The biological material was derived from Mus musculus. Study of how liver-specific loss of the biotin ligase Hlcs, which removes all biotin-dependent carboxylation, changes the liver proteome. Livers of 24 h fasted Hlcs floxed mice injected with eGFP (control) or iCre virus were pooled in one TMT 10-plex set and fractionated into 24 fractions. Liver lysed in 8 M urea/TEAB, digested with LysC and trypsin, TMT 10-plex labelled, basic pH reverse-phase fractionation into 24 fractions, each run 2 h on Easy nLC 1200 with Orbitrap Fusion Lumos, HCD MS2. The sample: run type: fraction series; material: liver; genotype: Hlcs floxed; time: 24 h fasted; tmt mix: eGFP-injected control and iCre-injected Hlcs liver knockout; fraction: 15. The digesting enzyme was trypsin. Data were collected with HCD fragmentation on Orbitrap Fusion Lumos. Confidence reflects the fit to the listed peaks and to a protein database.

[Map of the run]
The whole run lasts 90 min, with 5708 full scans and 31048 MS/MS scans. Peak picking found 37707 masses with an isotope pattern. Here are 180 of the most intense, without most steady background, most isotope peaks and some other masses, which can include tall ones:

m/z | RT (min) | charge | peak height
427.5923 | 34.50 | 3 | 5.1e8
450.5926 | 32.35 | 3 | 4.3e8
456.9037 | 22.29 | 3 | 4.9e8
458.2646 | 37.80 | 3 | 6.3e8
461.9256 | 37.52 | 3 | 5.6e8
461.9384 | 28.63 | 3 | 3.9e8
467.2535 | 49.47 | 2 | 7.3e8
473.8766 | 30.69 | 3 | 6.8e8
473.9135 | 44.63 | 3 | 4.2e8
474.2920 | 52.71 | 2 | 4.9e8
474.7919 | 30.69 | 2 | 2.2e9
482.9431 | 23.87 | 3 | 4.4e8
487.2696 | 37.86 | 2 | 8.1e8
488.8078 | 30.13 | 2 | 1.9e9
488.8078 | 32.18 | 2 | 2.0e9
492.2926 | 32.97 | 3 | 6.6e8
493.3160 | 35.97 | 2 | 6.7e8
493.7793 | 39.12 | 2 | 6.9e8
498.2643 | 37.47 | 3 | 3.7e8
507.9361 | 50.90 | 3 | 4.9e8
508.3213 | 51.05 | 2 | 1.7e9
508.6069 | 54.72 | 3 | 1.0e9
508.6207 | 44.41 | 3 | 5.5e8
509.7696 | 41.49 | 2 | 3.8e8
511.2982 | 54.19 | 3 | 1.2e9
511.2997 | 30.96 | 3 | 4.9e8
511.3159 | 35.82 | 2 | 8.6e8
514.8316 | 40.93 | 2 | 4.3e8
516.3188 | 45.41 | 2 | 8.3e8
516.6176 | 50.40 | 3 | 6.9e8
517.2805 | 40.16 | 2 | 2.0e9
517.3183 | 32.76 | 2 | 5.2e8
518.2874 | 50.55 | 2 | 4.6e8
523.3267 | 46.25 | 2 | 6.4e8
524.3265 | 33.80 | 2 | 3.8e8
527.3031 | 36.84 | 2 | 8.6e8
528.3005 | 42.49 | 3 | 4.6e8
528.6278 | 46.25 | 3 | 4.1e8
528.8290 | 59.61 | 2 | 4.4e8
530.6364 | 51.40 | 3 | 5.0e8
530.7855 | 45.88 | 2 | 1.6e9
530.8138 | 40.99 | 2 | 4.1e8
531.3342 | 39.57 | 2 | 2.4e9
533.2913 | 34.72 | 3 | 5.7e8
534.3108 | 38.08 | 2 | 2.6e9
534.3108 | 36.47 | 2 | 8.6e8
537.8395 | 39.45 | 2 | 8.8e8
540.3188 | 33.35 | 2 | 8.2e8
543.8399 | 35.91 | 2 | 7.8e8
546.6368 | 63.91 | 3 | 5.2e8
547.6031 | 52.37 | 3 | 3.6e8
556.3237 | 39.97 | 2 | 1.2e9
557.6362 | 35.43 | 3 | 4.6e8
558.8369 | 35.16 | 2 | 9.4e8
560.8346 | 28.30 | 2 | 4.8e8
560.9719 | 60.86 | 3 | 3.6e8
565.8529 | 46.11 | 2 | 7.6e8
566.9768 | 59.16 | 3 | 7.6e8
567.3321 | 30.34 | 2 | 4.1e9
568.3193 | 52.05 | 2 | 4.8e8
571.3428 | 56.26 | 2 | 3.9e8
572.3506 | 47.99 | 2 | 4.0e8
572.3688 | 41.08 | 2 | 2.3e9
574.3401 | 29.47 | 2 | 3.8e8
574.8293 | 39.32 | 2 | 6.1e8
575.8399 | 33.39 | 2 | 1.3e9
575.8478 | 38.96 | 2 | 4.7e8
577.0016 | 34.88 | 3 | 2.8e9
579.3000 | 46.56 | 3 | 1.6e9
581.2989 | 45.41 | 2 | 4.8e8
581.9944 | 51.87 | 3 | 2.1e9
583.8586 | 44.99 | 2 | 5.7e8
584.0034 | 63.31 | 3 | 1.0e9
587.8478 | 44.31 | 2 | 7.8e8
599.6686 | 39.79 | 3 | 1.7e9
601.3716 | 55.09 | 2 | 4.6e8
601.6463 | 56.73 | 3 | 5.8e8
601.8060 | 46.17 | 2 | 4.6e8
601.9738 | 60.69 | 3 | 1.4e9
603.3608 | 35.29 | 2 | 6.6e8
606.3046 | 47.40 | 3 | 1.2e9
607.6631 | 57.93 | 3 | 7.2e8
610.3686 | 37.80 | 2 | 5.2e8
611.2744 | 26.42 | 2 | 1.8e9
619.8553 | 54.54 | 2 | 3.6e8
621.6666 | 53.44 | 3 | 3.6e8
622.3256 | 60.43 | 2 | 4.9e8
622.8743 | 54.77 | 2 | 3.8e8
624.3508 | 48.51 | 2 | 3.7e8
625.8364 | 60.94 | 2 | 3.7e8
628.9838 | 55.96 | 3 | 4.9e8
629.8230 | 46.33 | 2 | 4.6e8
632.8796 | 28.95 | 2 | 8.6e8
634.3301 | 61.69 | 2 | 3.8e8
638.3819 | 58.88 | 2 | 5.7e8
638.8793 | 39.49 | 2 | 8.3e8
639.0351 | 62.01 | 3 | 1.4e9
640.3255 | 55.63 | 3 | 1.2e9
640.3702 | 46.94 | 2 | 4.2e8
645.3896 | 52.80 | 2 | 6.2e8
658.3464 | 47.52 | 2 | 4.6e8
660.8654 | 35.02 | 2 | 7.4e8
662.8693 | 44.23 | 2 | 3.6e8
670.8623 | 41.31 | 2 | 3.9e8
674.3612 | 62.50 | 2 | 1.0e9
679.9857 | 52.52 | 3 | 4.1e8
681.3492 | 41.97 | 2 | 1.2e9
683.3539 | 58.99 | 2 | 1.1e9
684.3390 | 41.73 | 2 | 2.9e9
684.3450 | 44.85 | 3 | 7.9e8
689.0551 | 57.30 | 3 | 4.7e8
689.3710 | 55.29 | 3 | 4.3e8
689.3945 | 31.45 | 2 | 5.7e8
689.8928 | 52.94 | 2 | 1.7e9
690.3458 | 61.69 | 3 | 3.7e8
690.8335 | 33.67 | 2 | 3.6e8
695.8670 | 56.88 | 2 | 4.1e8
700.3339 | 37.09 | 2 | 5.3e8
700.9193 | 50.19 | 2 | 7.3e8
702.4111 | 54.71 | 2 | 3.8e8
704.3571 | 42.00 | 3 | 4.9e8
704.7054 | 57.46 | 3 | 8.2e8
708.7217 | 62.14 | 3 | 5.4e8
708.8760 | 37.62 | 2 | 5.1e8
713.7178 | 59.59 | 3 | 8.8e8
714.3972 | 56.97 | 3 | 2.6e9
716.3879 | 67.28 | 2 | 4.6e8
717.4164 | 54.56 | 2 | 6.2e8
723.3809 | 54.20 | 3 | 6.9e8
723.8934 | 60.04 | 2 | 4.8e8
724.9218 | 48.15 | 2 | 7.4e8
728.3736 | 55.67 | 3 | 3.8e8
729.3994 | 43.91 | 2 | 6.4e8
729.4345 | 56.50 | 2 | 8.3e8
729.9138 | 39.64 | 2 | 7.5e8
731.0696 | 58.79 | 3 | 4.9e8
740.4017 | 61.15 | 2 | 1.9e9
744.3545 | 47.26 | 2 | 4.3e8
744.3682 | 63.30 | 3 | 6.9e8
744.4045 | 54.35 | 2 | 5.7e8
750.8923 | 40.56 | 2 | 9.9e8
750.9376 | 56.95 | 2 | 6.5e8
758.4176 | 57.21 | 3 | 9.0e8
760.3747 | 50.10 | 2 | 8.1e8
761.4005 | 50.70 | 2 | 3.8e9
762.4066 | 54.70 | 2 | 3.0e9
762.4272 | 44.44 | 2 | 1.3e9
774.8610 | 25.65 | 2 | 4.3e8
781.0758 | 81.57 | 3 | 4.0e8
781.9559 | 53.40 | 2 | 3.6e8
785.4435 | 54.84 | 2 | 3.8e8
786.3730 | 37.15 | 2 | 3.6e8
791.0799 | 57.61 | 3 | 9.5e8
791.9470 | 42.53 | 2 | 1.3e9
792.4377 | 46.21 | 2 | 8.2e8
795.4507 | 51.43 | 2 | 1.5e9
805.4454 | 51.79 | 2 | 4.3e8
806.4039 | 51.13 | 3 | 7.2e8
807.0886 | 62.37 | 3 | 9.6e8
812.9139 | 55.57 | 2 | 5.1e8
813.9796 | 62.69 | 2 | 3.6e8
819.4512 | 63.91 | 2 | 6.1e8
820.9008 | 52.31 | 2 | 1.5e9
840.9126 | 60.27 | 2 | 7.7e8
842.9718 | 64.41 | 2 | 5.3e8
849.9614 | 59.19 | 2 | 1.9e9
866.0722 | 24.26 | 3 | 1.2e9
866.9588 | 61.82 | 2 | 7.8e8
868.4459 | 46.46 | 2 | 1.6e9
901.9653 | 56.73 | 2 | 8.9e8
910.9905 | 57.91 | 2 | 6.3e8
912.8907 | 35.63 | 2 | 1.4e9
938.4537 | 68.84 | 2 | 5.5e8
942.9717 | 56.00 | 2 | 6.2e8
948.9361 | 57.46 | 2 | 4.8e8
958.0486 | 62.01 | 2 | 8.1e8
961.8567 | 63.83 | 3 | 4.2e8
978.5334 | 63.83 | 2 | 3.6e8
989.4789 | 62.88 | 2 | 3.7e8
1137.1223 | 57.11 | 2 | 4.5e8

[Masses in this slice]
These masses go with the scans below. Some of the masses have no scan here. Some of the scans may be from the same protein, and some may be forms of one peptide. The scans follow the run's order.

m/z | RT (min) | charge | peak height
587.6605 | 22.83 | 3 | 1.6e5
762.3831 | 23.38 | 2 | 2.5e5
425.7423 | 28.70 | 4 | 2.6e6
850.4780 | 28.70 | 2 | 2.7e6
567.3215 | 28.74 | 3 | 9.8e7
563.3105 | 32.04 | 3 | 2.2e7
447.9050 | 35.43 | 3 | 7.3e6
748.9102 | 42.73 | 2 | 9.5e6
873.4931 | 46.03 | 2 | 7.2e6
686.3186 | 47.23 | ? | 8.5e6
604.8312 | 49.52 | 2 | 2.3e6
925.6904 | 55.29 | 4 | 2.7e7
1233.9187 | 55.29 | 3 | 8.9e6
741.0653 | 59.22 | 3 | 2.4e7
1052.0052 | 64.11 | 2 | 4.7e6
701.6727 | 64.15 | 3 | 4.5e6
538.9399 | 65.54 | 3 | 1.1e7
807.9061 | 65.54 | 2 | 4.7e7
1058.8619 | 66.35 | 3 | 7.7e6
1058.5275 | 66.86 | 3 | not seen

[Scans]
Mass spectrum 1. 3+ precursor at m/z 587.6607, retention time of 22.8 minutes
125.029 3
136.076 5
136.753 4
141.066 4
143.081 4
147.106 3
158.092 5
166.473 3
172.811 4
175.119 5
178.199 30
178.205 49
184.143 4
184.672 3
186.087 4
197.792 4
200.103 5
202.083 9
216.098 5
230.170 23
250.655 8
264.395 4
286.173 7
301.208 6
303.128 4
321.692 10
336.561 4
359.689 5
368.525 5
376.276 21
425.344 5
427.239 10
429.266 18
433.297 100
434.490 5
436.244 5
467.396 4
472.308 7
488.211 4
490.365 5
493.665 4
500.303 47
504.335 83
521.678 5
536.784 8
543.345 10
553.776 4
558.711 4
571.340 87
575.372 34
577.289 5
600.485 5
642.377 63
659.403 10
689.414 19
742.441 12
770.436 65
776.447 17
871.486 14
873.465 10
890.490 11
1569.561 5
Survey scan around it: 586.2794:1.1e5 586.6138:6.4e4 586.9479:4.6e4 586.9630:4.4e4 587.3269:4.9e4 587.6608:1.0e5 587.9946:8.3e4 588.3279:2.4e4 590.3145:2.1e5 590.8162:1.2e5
Peptide: [+229.1629]-AQAAAQTNSNAAGK[+229.1629] 0.99
Fragment annotation:
143.08,internal AA
158.09,internal NA-CO
186.09,internal NA
200.10,internal QA
202.08,internal NS
216.10,internal TN
230.17,whole tag
301.21,b1
303.13,internal TNS
376.28,y1
429.27,b2
433.30,y2
472.31,a3
500.30,b3
504.34,y3
543.35,a4
571.34,b4
575.37,y4
642.38,b5
689.41,y5
742.44,a6
770.44,b6
776.45,y6
871.49,b7
873.47,y7-NH3
890.49,y7

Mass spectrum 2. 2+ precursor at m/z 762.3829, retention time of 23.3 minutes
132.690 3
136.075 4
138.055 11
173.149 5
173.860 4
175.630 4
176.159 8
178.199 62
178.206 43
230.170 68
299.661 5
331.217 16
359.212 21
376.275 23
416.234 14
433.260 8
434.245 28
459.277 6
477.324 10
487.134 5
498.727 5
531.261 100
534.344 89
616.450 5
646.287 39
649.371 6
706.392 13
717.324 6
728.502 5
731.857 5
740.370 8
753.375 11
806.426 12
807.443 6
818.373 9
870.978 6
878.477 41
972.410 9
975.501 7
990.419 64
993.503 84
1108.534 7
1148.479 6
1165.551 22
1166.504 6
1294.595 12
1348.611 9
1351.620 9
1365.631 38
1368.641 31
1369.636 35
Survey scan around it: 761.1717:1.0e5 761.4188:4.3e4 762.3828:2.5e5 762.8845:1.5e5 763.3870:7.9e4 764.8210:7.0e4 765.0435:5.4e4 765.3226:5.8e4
Peptide: [+229.1629]-EGN[+0.9840]DATGDGTK[+229.1629] 0.99
Fragment annotation:
230.17,whole tag
331.22,a1
359.21,b1
376.28,y1
416.23,b2
477.32,y2
531.26,b3
534.34,y3
646.29,b4
649.37,y4
706.39,y5
717.32,b5
753.38,p-H2O^2+
807.44,y6
818.37,b6
878.48,y7
972.41,b8-H2O
975.50,y8-H2O
990.42,b8
993.50,y8
1108.53,y9
1148.48,b10
1165.55,y10

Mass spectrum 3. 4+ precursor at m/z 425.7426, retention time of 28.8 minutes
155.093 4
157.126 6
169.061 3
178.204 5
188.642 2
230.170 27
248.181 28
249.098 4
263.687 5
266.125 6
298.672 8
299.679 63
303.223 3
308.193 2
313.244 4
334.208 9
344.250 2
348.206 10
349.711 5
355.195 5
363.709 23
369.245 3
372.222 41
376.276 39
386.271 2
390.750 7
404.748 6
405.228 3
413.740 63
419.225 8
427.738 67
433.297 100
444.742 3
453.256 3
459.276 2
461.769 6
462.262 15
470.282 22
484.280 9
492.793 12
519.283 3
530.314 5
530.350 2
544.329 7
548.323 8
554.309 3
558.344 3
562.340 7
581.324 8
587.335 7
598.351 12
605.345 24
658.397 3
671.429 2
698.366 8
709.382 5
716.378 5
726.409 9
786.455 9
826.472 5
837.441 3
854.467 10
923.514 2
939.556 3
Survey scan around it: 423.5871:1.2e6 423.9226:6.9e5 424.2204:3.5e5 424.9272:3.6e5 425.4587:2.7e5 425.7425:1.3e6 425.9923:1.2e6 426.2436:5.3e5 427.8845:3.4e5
Peptide: [+229.1629]-RPDQQLQGDGK[+229.1629] 0.99
Fragment annotation:
188.64,y1^2+
230.17,whole tag
299.68,b3^2+
355.20,b4-NH3^2+
363.71,b4^2+
376.28,y1
386.27,b1
419.23,b5-NH3^2+
427.74,b5^2+
433.30,y2
484.28,b6^2+
530.31,y3-H2O
548.32,y3
581.32,b3-NH3
587.34,y4-H2O
598.35,b3
605.35,y4
709.38,b4-NH3
716.38,y5-NH3
726.41,b4
826.47,a5
837.44,b5-NH3
854.47,b5

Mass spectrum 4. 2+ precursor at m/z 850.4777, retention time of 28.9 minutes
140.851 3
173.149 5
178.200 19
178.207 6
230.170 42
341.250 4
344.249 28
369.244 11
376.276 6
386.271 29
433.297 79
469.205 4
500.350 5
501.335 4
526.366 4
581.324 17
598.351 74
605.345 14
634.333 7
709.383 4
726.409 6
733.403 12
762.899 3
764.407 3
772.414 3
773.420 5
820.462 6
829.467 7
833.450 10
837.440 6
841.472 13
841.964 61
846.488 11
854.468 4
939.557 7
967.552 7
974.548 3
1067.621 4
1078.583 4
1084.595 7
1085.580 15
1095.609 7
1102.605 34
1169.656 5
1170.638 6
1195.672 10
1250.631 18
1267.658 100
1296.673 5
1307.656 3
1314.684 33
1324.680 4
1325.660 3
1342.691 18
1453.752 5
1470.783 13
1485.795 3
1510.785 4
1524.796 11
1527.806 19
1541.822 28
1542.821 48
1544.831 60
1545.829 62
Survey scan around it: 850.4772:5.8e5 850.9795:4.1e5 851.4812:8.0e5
The same neutral mass as scan 3, at another charge and at about the same time. Shared peaks include scan 3's b1, b3, b4, b5, y1, y2 and y4.
Peptide: [+229.1629]-RPDQQLQGDGK[+229.1629] 0.99
Fragment annotation:
230.17,whole tag
376.28,y1
386.27,b1
433.30,y2
469.21,internal PDQQ
581.32,b3-NH3
598.35,b3
605.35,y4
634.33,b9^2+
709.38,b4-NH3
726.41,b4
733.40,y5
829.47,y6-NH3
837.44,b5-NH3
841.47,p-H2O^2+
841.96,p-NH3^2+
846.49,y6
854.47,b5
939.56,a6
967.55,b6
974.55,y7
1067.62,a7
1078.58,b7-NH3
1084.60,y8-H2O
1085.58,y8-NH3
1095.61,b7
1102.61,y8
1250.63,b9-NH3
1267.66,b9
1296.67,y10-H2O
1307.66,b10-NH3
1314.68,y10
1324.68,b10

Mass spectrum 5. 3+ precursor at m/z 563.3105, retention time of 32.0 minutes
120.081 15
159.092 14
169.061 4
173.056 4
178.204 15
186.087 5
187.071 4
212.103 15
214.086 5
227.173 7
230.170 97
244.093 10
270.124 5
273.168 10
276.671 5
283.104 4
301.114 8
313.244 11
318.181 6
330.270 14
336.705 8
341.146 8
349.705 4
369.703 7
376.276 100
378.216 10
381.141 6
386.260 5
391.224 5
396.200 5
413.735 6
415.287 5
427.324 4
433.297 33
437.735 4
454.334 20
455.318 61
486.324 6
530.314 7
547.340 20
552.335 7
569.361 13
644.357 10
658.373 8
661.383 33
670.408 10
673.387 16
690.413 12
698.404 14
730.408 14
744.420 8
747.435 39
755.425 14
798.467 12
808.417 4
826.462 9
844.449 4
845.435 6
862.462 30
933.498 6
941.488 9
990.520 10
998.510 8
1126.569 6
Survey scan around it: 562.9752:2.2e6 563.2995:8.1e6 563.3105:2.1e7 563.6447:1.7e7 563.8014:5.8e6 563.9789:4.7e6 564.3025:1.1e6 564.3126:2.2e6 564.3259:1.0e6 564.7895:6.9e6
Peptide: K[+229.1629]PNEGADGQWK[+229.1629] 0.60; alternatively [+229.1629]-KPNEGADGQWK[+229.1629] 0.35
The doubt is over which residue is modified.
Fragment annotation for the leading candidate:
159.09,immonium W
169.06,internal EG-H2O
173.06,internal DG
186.09,internal GQ
187.07,internal EG
212.10,internal PN
230.17,whole tag
244.09,internal NE
273.17,y2-NH3^2+
276.67,b3-NH3^2+
283.10,internal NEG-H2O
301.11,internal NEG
330.27,a1
341.15,internal PNE
349.71,b4^2+
369.70,b5-NH3^2+
376.28,y1
378.22,b5^2+
413.74,b6^2+
427.32,a2
455.32,b2
552.34,b3-NH3
569.36,b3
670.41,a4
673.39,y3-NH3
690.41,y3
698.40,b4
730.41,y4-NH3
747.44,y4
755.43,b5
798.47,a6
826.46,b6
844.45,y5-H2O
845.44,y5-NH3
862.46,y5
933.50,y6
941.49,b7
990.52,y7
998.51,b8
1126.57,b9

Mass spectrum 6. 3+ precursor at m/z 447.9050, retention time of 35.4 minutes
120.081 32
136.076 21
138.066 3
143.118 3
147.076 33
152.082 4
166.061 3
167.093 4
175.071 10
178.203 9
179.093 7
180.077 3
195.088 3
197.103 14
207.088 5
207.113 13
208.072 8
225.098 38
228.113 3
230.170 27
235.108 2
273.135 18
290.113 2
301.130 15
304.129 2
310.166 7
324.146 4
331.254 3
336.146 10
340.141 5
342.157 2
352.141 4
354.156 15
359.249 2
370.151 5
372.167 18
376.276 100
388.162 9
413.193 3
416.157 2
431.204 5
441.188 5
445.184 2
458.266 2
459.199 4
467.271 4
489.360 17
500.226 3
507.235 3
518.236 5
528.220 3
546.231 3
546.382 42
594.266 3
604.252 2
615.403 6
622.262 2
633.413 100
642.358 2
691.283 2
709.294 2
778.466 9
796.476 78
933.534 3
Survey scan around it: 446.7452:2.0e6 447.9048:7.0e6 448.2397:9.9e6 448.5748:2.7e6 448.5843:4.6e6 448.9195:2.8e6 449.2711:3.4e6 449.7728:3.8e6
Peptide: SSFSHYSGLK[+229.1629] 0.99
Fragment annotation:
120.08,immonium F
136.08,immonium Y
147.08,a2
175.07,b2
197.10,internal SH-CO
207.09,internal SH-H2O
207.11,internal SF-CO
225.10,internal SH
230.17,whole tag
235.11,internal SF
273.14,internal HY-CO
301.13,internal HY
304.13,b3-H2O
354.16,internal FSH-H2O
359.25,y1-NH3
370.15,internal SHY-H2O
372.17,internal FSH
376.28,y1
388.16,internal SHY
445.18,internal HYSG
458.27,y6-H2O^2+
459.20,internal SFSH
467.27,y6^2+
489.36,y2
518.24,a5
528.22,b5-H2O
546.23,b5
546.38,y3
615.40,y4-H2O
633.41,y4
691.28,b6-H2O
709.29,b6
778.47,y5-H2O
796.48,y5
933.53,y6

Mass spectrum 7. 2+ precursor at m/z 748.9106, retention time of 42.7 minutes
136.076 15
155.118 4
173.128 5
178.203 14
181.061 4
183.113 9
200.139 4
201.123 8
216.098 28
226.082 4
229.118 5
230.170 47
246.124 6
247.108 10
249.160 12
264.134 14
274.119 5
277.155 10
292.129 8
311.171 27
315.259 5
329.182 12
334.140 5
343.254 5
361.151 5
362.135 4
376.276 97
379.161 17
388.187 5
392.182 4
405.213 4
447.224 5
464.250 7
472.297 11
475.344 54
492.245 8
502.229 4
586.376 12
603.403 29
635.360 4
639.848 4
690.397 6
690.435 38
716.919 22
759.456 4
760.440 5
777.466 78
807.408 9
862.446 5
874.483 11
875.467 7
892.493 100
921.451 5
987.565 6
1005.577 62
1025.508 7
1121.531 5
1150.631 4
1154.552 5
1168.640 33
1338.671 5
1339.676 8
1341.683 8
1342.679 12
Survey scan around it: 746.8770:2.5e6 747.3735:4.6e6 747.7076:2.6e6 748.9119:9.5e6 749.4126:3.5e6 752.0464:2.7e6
Peptide: [+229.1629]-LEYGDNAEK[+229.1629] 0.90
Fragment annotation:
136.08,immonium Y
230.17,whole tag
315.26,a1
343.25,b1
376.28,y1
472.30,b2
635.36,b3
690.40,y4
807.41,b5
862.45,y6
921.45,b6
1025.51,y7
1121.53,b8
1154.55,y8

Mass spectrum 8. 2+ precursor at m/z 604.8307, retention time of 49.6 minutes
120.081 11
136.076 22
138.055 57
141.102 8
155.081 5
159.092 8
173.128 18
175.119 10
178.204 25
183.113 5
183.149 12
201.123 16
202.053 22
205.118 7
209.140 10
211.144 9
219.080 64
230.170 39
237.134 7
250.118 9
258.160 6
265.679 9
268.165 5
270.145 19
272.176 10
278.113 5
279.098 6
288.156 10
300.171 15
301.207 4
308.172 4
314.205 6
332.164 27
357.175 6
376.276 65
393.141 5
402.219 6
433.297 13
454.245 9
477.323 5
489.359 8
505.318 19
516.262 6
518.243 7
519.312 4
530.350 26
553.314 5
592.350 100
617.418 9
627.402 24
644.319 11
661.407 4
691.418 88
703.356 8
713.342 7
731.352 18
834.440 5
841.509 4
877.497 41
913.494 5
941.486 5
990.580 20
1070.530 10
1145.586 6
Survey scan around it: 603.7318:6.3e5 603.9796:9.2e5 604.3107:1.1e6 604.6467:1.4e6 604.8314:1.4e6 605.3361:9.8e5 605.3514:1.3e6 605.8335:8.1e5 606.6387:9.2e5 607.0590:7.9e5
Peptide: AM[+15.9949]LWVSEK[+229.1629] 0.99
Fragment annotation:
155.08,b2-CH4SO
159.09,immonium W
219.08,b2
230.17,whole tag
268.17,b3-CH4SO
272.18,internal LW-CO
300.17,internal LW
332.16,b3
376.28,y1
454.25,b4-CH4SO
505.32,y2
518.24,b4
553.31,b5-CH4SO
592.35,y3
691.42,y4
877.50,y5
990.58,y6

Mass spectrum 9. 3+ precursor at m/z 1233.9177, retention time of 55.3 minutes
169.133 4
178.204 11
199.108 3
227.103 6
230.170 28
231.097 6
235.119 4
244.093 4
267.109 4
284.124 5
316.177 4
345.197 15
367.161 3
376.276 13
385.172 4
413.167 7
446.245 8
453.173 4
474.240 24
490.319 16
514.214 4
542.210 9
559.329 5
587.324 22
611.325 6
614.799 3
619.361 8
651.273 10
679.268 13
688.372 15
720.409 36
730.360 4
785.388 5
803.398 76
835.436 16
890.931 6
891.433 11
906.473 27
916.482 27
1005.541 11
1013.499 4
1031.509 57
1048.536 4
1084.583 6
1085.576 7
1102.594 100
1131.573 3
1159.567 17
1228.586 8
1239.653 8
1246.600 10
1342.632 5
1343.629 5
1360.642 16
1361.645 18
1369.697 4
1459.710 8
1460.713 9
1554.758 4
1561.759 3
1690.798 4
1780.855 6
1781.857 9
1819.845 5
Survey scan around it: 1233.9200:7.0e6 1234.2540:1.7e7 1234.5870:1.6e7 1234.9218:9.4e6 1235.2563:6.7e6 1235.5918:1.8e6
Peptide: [+229.1629]-DELTDLDQSNVTEETPEGEEHPVADTENK[+229.1629] 0.99
Fragment annotation:
199.11,internal TP
227.10,internal PE
230.17,whole tag
231.10,internal TE
235.12,internal HP
244.09,internal DQ
267.11,internal EH
284.12,internal PEG
345.20,b1
376.28,y1
385.17,internal TPEG
413.17,internal PEGE
446.25,a2
453.17,internal GEEH
474.24,b2
490.32,y2
542.21,internal PEGEE
559.33,a3
587.32,b3
611.33,y9-H2O^2+
619.36,y3
679.27,internal PEGEEH
688.37,b4
720.41,y4
785.39,b5-H2O
803.40,b5
835.44,y5
890.93,y14^2+
891.43,y14^2+ isotope
906.47,y6
916.48,b6
1005.54,y7
1013.50,b7-H2O
1031.51,b7
1084.58,y8-H2O
1085.58,y8-NH3
1102.59,y8
1131.57,a8
1159.57,b8
1228.59,b9-H2O
1239.65,y9
1246.60,b9
1342.63,b10-H2O
1343.63,b10-H2O isotope
1360.64,b10
1361.65,b10 isotope
1459.71,b11
1460.71,b11 isotope
1554.76,y12
1780.86,y14
1781.86,y14 isotope

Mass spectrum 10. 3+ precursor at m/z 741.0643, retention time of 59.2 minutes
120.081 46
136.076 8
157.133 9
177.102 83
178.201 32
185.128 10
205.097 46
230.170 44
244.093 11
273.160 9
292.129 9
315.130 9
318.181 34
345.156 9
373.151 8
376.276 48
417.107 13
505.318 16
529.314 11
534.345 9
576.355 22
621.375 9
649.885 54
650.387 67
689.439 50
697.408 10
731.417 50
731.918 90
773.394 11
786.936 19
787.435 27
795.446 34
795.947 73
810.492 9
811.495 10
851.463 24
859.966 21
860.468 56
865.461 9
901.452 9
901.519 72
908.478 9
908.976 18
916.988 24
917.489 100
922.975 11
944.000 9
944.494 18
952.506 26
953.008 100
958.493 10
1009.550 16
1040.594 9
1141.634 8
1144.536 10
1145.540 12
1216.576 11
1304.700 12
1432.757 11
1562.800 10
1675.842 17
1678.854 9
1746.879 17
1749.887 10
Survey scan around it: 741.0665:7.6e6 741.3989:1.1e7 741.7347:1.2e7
Peptide: GFLANEQYGALRPDLAEK[+229.1629] 0.99
Fragment annotation:
120.08,immonium F
136.08,immonium Y
157.13,internal LA-CO
177.10,a2
185.13,internal LA
205.10,b2
230.17,whole tag
244.09,internal NE
292.13,internal QY
315.13,internal ANE
318.18,b3
376.28,y1
505.32,y2
529.31,y7^2+
576.36,y3
621.38,y9^2+
649.89,y10^2+
650.39,y10^2+ isotope
689.44,y4
731.42,y11^2+
786.94,y12-NH3^2+
787.44,y5-NH3
795.45,y12^2+
859.97,y13^2+
901.52,y6
908.48,y14-NH3^2+
908.98,y14-NH3^2+ isotope
916.99,y14^2+
944.00,y15-NH3^2+
944.49,y15-NH3^2+ isotope
952.51,y15^2+
1040.59,y7-NH3

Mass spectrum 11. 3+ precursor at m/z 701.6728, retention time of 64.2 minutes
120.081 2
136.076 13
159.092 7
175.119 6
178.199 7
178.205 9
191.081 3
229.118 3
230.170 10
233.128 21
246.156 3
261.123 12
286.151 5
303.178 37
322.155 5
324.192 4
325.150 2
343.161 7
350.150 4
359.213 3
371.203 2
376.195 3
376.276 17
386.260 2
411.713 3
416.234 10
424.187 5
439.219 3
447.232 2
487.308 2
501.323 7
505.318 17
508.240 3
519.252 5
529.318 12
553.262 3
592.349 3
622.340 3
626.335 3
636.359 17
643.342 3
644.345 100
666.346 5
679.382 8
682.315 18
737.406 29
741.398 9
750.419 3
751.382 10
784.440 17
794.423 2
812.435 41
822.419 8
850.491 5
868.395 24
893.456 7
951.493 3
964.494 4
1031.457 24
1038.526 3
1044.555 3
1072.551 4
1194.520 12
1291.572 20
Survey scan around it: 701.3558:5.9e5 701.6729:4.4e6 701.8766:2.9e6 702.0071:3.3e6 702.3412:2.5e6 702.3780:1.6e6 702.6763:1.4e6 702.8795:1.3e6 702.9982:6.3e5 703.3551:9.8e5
Peptide: [+229.1629]-EGIDPAPYYWYTDQR 0.99
Fragment annotation:
136.08,immonium Y
159.09,immonium W
175.12,y1
229.12,internal ID
230.17,whole tag
233.13,internal PY-CO
261.12,internal PY
286.15,y2-NH3
303.18,y2
322.16,internal YW-CO
350.15,internal YW
359.21,b1
416.23,b2
424.19,internal PYY
501.32,a3
519.25,y4
529.32,b3
626.34,b4-H2O
644.35,b4
682.32,y5
741.40,b5
784.44,a6
794.42,b6-H2O
812.44,b6
868.40,y6
1031.46,y7
1044.56,a8
1072.55,b8
1194.52,y8
1291.57,y9

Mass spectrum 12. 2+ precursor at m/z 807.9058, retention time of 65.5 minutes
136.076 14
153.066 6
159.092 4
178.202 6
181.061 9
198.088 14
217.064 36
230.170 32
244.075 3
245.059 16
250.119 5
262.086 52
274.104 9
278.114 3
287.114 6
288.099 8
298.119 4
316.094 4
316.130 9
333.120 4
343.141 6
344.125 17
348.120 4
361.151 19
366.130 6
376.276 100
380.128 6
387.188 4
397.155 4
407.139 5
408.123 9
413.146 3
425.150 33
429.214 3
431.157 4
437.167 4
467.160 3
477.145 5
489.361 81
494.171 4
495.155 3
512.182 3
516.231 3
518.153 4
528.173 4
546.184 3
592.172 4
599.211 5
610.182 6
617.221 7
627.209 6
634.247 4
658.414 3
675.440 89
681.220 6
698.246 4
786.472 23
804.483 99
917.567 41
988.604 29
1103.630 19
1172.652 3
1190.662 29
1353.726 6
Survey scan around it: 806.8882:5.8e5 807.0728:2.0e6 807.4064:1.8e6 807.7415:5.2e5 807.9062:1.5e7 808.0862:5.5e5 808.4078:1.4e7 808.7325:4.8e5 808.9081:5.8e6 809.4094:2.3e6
Peptide: M[+15.9949]NYSDAIEWLK[+229.1629] 0.99
Fragment annotation:
136.08,immonium Y
159.09,immonium W
198.09,b2-CH4SO
230.17,whole tag
244.08,b2-H2O
245.06,b2-NH3
250.12,internal NY-CO
262.09,b2
274.10,internal SDA
278.11,internal NY
298.12,internal EW-H2O
316.13,internal EW
348.12,internal YSD-H2O
361.15,b3-CH4SO
366.13,internal YSD
376.28,y1
387.19,internal SDAI
397.16,a3
407.14,b3-H2O
408.12,b3-NH3
425.15,b3
429.21,internal IEW
437.17,internal YSDA
489.36,y2
494.17,b4-H2O
495.16,b4-NH3
512.18,b4
599.21,a5
610.18,b5-NH3
627.21,b5
634.25,b6-CH4SO
658.41,y3-NH3
675.44,y3
681.22,b6-NH3
698.25,b6
786.47,y4-H2O
804.48,y4
917.57,y5
988.60,y6
1103.63,y7
1172.65,y8-H2O
1190.66,y8
1353.73,y9

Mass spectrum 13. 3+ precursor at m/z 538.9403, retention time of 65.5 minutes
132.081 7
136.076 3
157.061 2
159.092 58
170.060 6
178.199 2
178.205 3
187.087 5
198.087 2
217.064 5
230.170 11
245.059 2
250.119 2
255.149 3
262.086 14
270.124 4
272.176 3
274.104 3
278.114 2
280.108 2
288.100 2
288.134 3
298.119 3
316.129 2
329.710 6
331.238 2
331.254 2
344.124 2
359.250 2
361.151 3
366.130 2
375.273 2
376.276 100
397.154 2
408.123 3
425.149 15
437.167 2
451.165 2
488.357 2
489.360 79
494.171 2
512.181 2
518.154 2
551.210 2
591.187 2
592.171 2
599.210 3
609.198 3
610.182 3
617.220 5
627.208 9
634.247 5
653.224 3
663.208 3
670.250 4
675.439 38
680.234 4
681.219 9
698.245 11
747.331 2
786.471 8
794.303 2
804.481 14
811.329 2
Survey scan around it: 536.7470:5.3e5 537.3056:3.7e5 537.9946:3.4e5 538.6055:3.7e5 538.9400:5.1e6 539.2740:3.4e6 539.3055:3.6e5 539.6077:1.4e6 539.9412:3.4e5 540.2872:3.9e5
Same neutral mass as scan 12, at another charge and at about the same time. The peaks in common include scan 12's b3, b4, b5, b6, y1, y2, y3 and y4.
Peptide: M[+15.9949]NYSDAIEWLK[+229.1629] 0.99
Fragment annotation:
136.08,immonium Y
159.09,immonium W
198.09,b2-CH4SO
230.17,whole tag
245.06,b2-NH3
250.12,internal NY-CO
262.09,b2
274.10,internal SDA
278.11,internal NY
288.13,internal EW-CO
298.12,internal EW-H2O
316.13,internal EW
329.71,y3-NH3^2+
359.25,y1-NH3
361.15,b3-CH4SO
366.13,internal YSD
376.28,y1
397.15,a3
408.12,b3-NH3
425.15,b3
437.17,internal YSDA
489.36,y2
494.17,b4-H2O
512.18,b4
599.21,a5
609.20,b5-H2O
610.18,b5-NH3
627.21,b5
634.25,b6-CH4SO
670.25,a6
675.44,y3
680.23,b6-H2O
681.22,b6-NH3
698.25,b6
747.33,b7-CH4SO
786.47,y4-H2O
794.30,b7-NH3
804.48,y4
811.33,b7

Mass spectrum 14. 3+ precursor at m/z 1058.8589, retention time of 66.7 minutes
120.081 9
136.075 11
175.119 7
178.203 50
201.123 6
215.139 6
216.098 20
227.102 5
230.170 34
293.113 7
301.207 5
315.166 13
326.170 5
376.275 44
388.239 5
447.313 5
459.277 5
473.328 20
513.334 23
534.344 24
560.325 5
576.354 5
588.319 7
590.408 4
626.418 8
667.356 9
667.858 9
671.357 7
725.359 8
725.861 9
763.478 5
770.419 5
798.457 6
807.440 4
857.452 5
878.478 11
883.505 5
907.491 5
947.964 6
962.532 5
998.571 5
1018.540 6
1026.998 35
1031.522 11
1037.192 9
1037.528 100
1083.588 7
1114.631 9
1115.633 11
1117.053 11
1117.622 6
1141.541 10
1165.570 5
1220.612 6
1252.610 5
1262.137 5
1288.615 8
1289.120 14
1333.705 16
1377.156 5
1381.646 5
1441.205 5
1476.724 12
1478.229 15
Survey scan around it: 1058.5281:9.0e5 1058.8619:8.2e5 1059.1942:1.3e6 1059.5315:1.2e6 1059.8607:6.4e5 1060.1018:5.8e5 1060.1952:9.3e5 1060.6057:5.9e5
Peptide: [+229.1629]-GTAEM[+15.9949]VLAELYVSDREGNDATGDGTK[+229.1629] via the M+1 peak 0.60; alternatively [+229.1629]-GTAEM[+15.9949]VLAELYVSDREGN[+0.9840]DATGDGTK[+229.1629] 0.25; alternatively something unlisted 0.15
A deamidated peptide is hard to tell from a heavier isotope of the unmodified one.
Fragment annotation for the leading candidate:
136.08,immonium Y
230.17,whole tag
376.28,y1
388.24,b2
459.28,b3
534.34,y3
560.33,a4
588.32,b4
671.36,b5-CH4SO
725.36,y12^2+
725.86,y12^2+ isotope
770.42,b6-CH4SO
807.44,y6
878.48,y7
883.51,b7-CH4SO
1018.54,b8
1037.19,p-CH4SO^3+
1037.53,p-CH4SO^3+ isotope
1083.59,b9-CH4SO

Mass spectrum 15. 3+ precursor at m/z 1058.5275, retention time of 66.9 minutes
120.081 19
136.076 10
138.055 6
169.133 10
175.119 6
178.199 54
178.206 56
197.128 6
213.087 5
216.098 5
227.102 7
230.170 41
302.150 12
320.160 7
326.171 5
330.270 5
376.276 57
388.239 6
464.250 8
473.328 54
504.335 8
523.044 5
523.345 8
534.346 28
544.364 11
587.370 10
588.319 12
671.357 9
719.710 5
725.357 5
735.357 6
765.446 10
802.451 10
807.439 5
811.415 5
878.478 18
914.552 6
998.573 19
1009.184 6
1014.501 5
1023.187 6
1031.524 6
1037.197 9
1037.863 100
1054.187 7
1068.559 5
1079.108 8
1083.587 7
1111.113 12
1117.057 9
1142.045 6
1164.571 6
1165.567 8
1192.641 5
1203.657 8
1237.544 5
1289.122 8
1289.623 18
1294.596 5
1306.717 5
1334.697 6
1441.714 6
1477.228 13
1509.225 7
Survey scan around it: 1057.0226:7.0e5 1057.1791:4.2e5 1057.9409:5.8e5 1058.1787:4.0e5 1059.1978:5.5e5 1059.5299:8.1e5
Compared with scan 2, the neutral mass is about 1649.81 Da heavier. Recurring here: scan 2's y1, y3, y6 and y7.
Peptide: [+229.1629]-GTAEM[+15.9949]VLAELYVSDREGNDATGDGTK[+229.1629] 0.90
Fragment annotation:
136.08,immonium Y
230.17,whole tag
376.28,y1
388.24,b2
534.35,y3
588.32,b4
671.36,b5-CH4SO
725.36,y12^2+
735.36,b5
807.44,y6
878.48,y7
1037.20,p-CH4SO^3+
1083.59,b9-CH4SO
1164.57,y10
1165.57,y10 isotope

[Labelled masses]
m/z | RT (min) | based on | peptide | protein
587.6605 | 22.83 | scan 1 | [+229.1629]-AQAAAQTNSNAAGK[+229.1629] | Serbp1
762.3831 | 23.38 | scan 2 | [+229.1629]-EGN[+0.9840]DATGDGTK[+229.1629] | Nars1
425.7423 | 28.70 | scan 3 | [+229.1629]-RPDQQLQGDGK[+229.1629] | Serbp1
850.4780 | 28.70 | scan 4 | [+229.1629]-RPDQQLQGDGK[+229.1629] | Serbp1
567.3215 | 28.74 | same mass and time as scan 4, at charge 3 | [+229.1629]-RPDQQLQGDGK[+229.1629] | Serbp1
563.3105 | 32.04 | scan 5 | K[+229.1629]PNEGADGQWK[+229.1629] (site uncertain) | Serbp1
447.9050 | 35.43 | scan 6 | SSFSHYSGLK[+229.1629] | Serbp1
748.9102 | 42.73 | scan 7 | [+229.1629]-LEYGDNAEK[+229.1629] | RTRAF
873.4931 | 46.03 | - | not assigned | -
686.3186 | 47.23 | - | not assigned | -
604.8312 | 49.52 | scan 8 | AM[+15.9949]LWVSEK[+229.1629] | Pfkl
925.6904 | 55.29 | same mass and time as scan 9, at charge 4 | [+229.1629]-DELTDLDQSNVTEETPEGEEHPVADTENK[+229.1629] | a variant or close relative of Serbp1
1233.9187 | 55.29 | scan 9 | [+229.1629]-DELTDLDQSNVTEETPEGEEHPVADTENK[+229.1629] | a variant or close relative of Serbp1
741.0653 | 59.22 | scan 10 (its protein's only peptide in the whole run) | GFLANEQYGALRPDLAEK[+229.1629] | Nt5c (rests on one peptide)
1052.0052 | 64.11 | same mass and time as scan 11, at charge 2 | [+229.1629]-EGIDPAPYYWYTDQR | Nars1
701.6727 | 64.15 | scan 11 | [+229.1629]-EGIDPAPYYWYTDQR | Nars1
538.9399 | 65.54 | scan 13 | M[+15.9949]NYSDAIEWLK[+229.1629] | Nars1
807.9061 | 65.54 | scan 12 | M[+15.9949]NYSDAIEWLK[+229.1629] | Nars1
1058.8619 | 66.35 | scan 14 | [+229.1629]-GTAEM[+15.9949]VLAELYVSDREGNDATGDGTK[+229.1629] via the M+1 peak (uncertain) | Nars1, if the peptide is right
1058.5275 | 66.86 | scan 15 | [+229.1629]-GTAEM[+15.9949]VLAELYVSDREGNDATGDGTK[+229.1629] | Nars1

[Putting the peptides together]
- Scans 1, 3, 4, 5, 6 and 9: 5 peptides of SERPINE1 mRNA-binding protein 1 (Serbp1, Q9CY58) or of its close relatives.
- Scans 2, 11, 12, 13 and 15: 4 peptides of Asparagine--tRNA ligase, cytoplasmic (Nars1, Q8BP47). These scans cover residues 8-33, 402-412 and 503-517 of its 559 residues. Scan 14 may belong here too.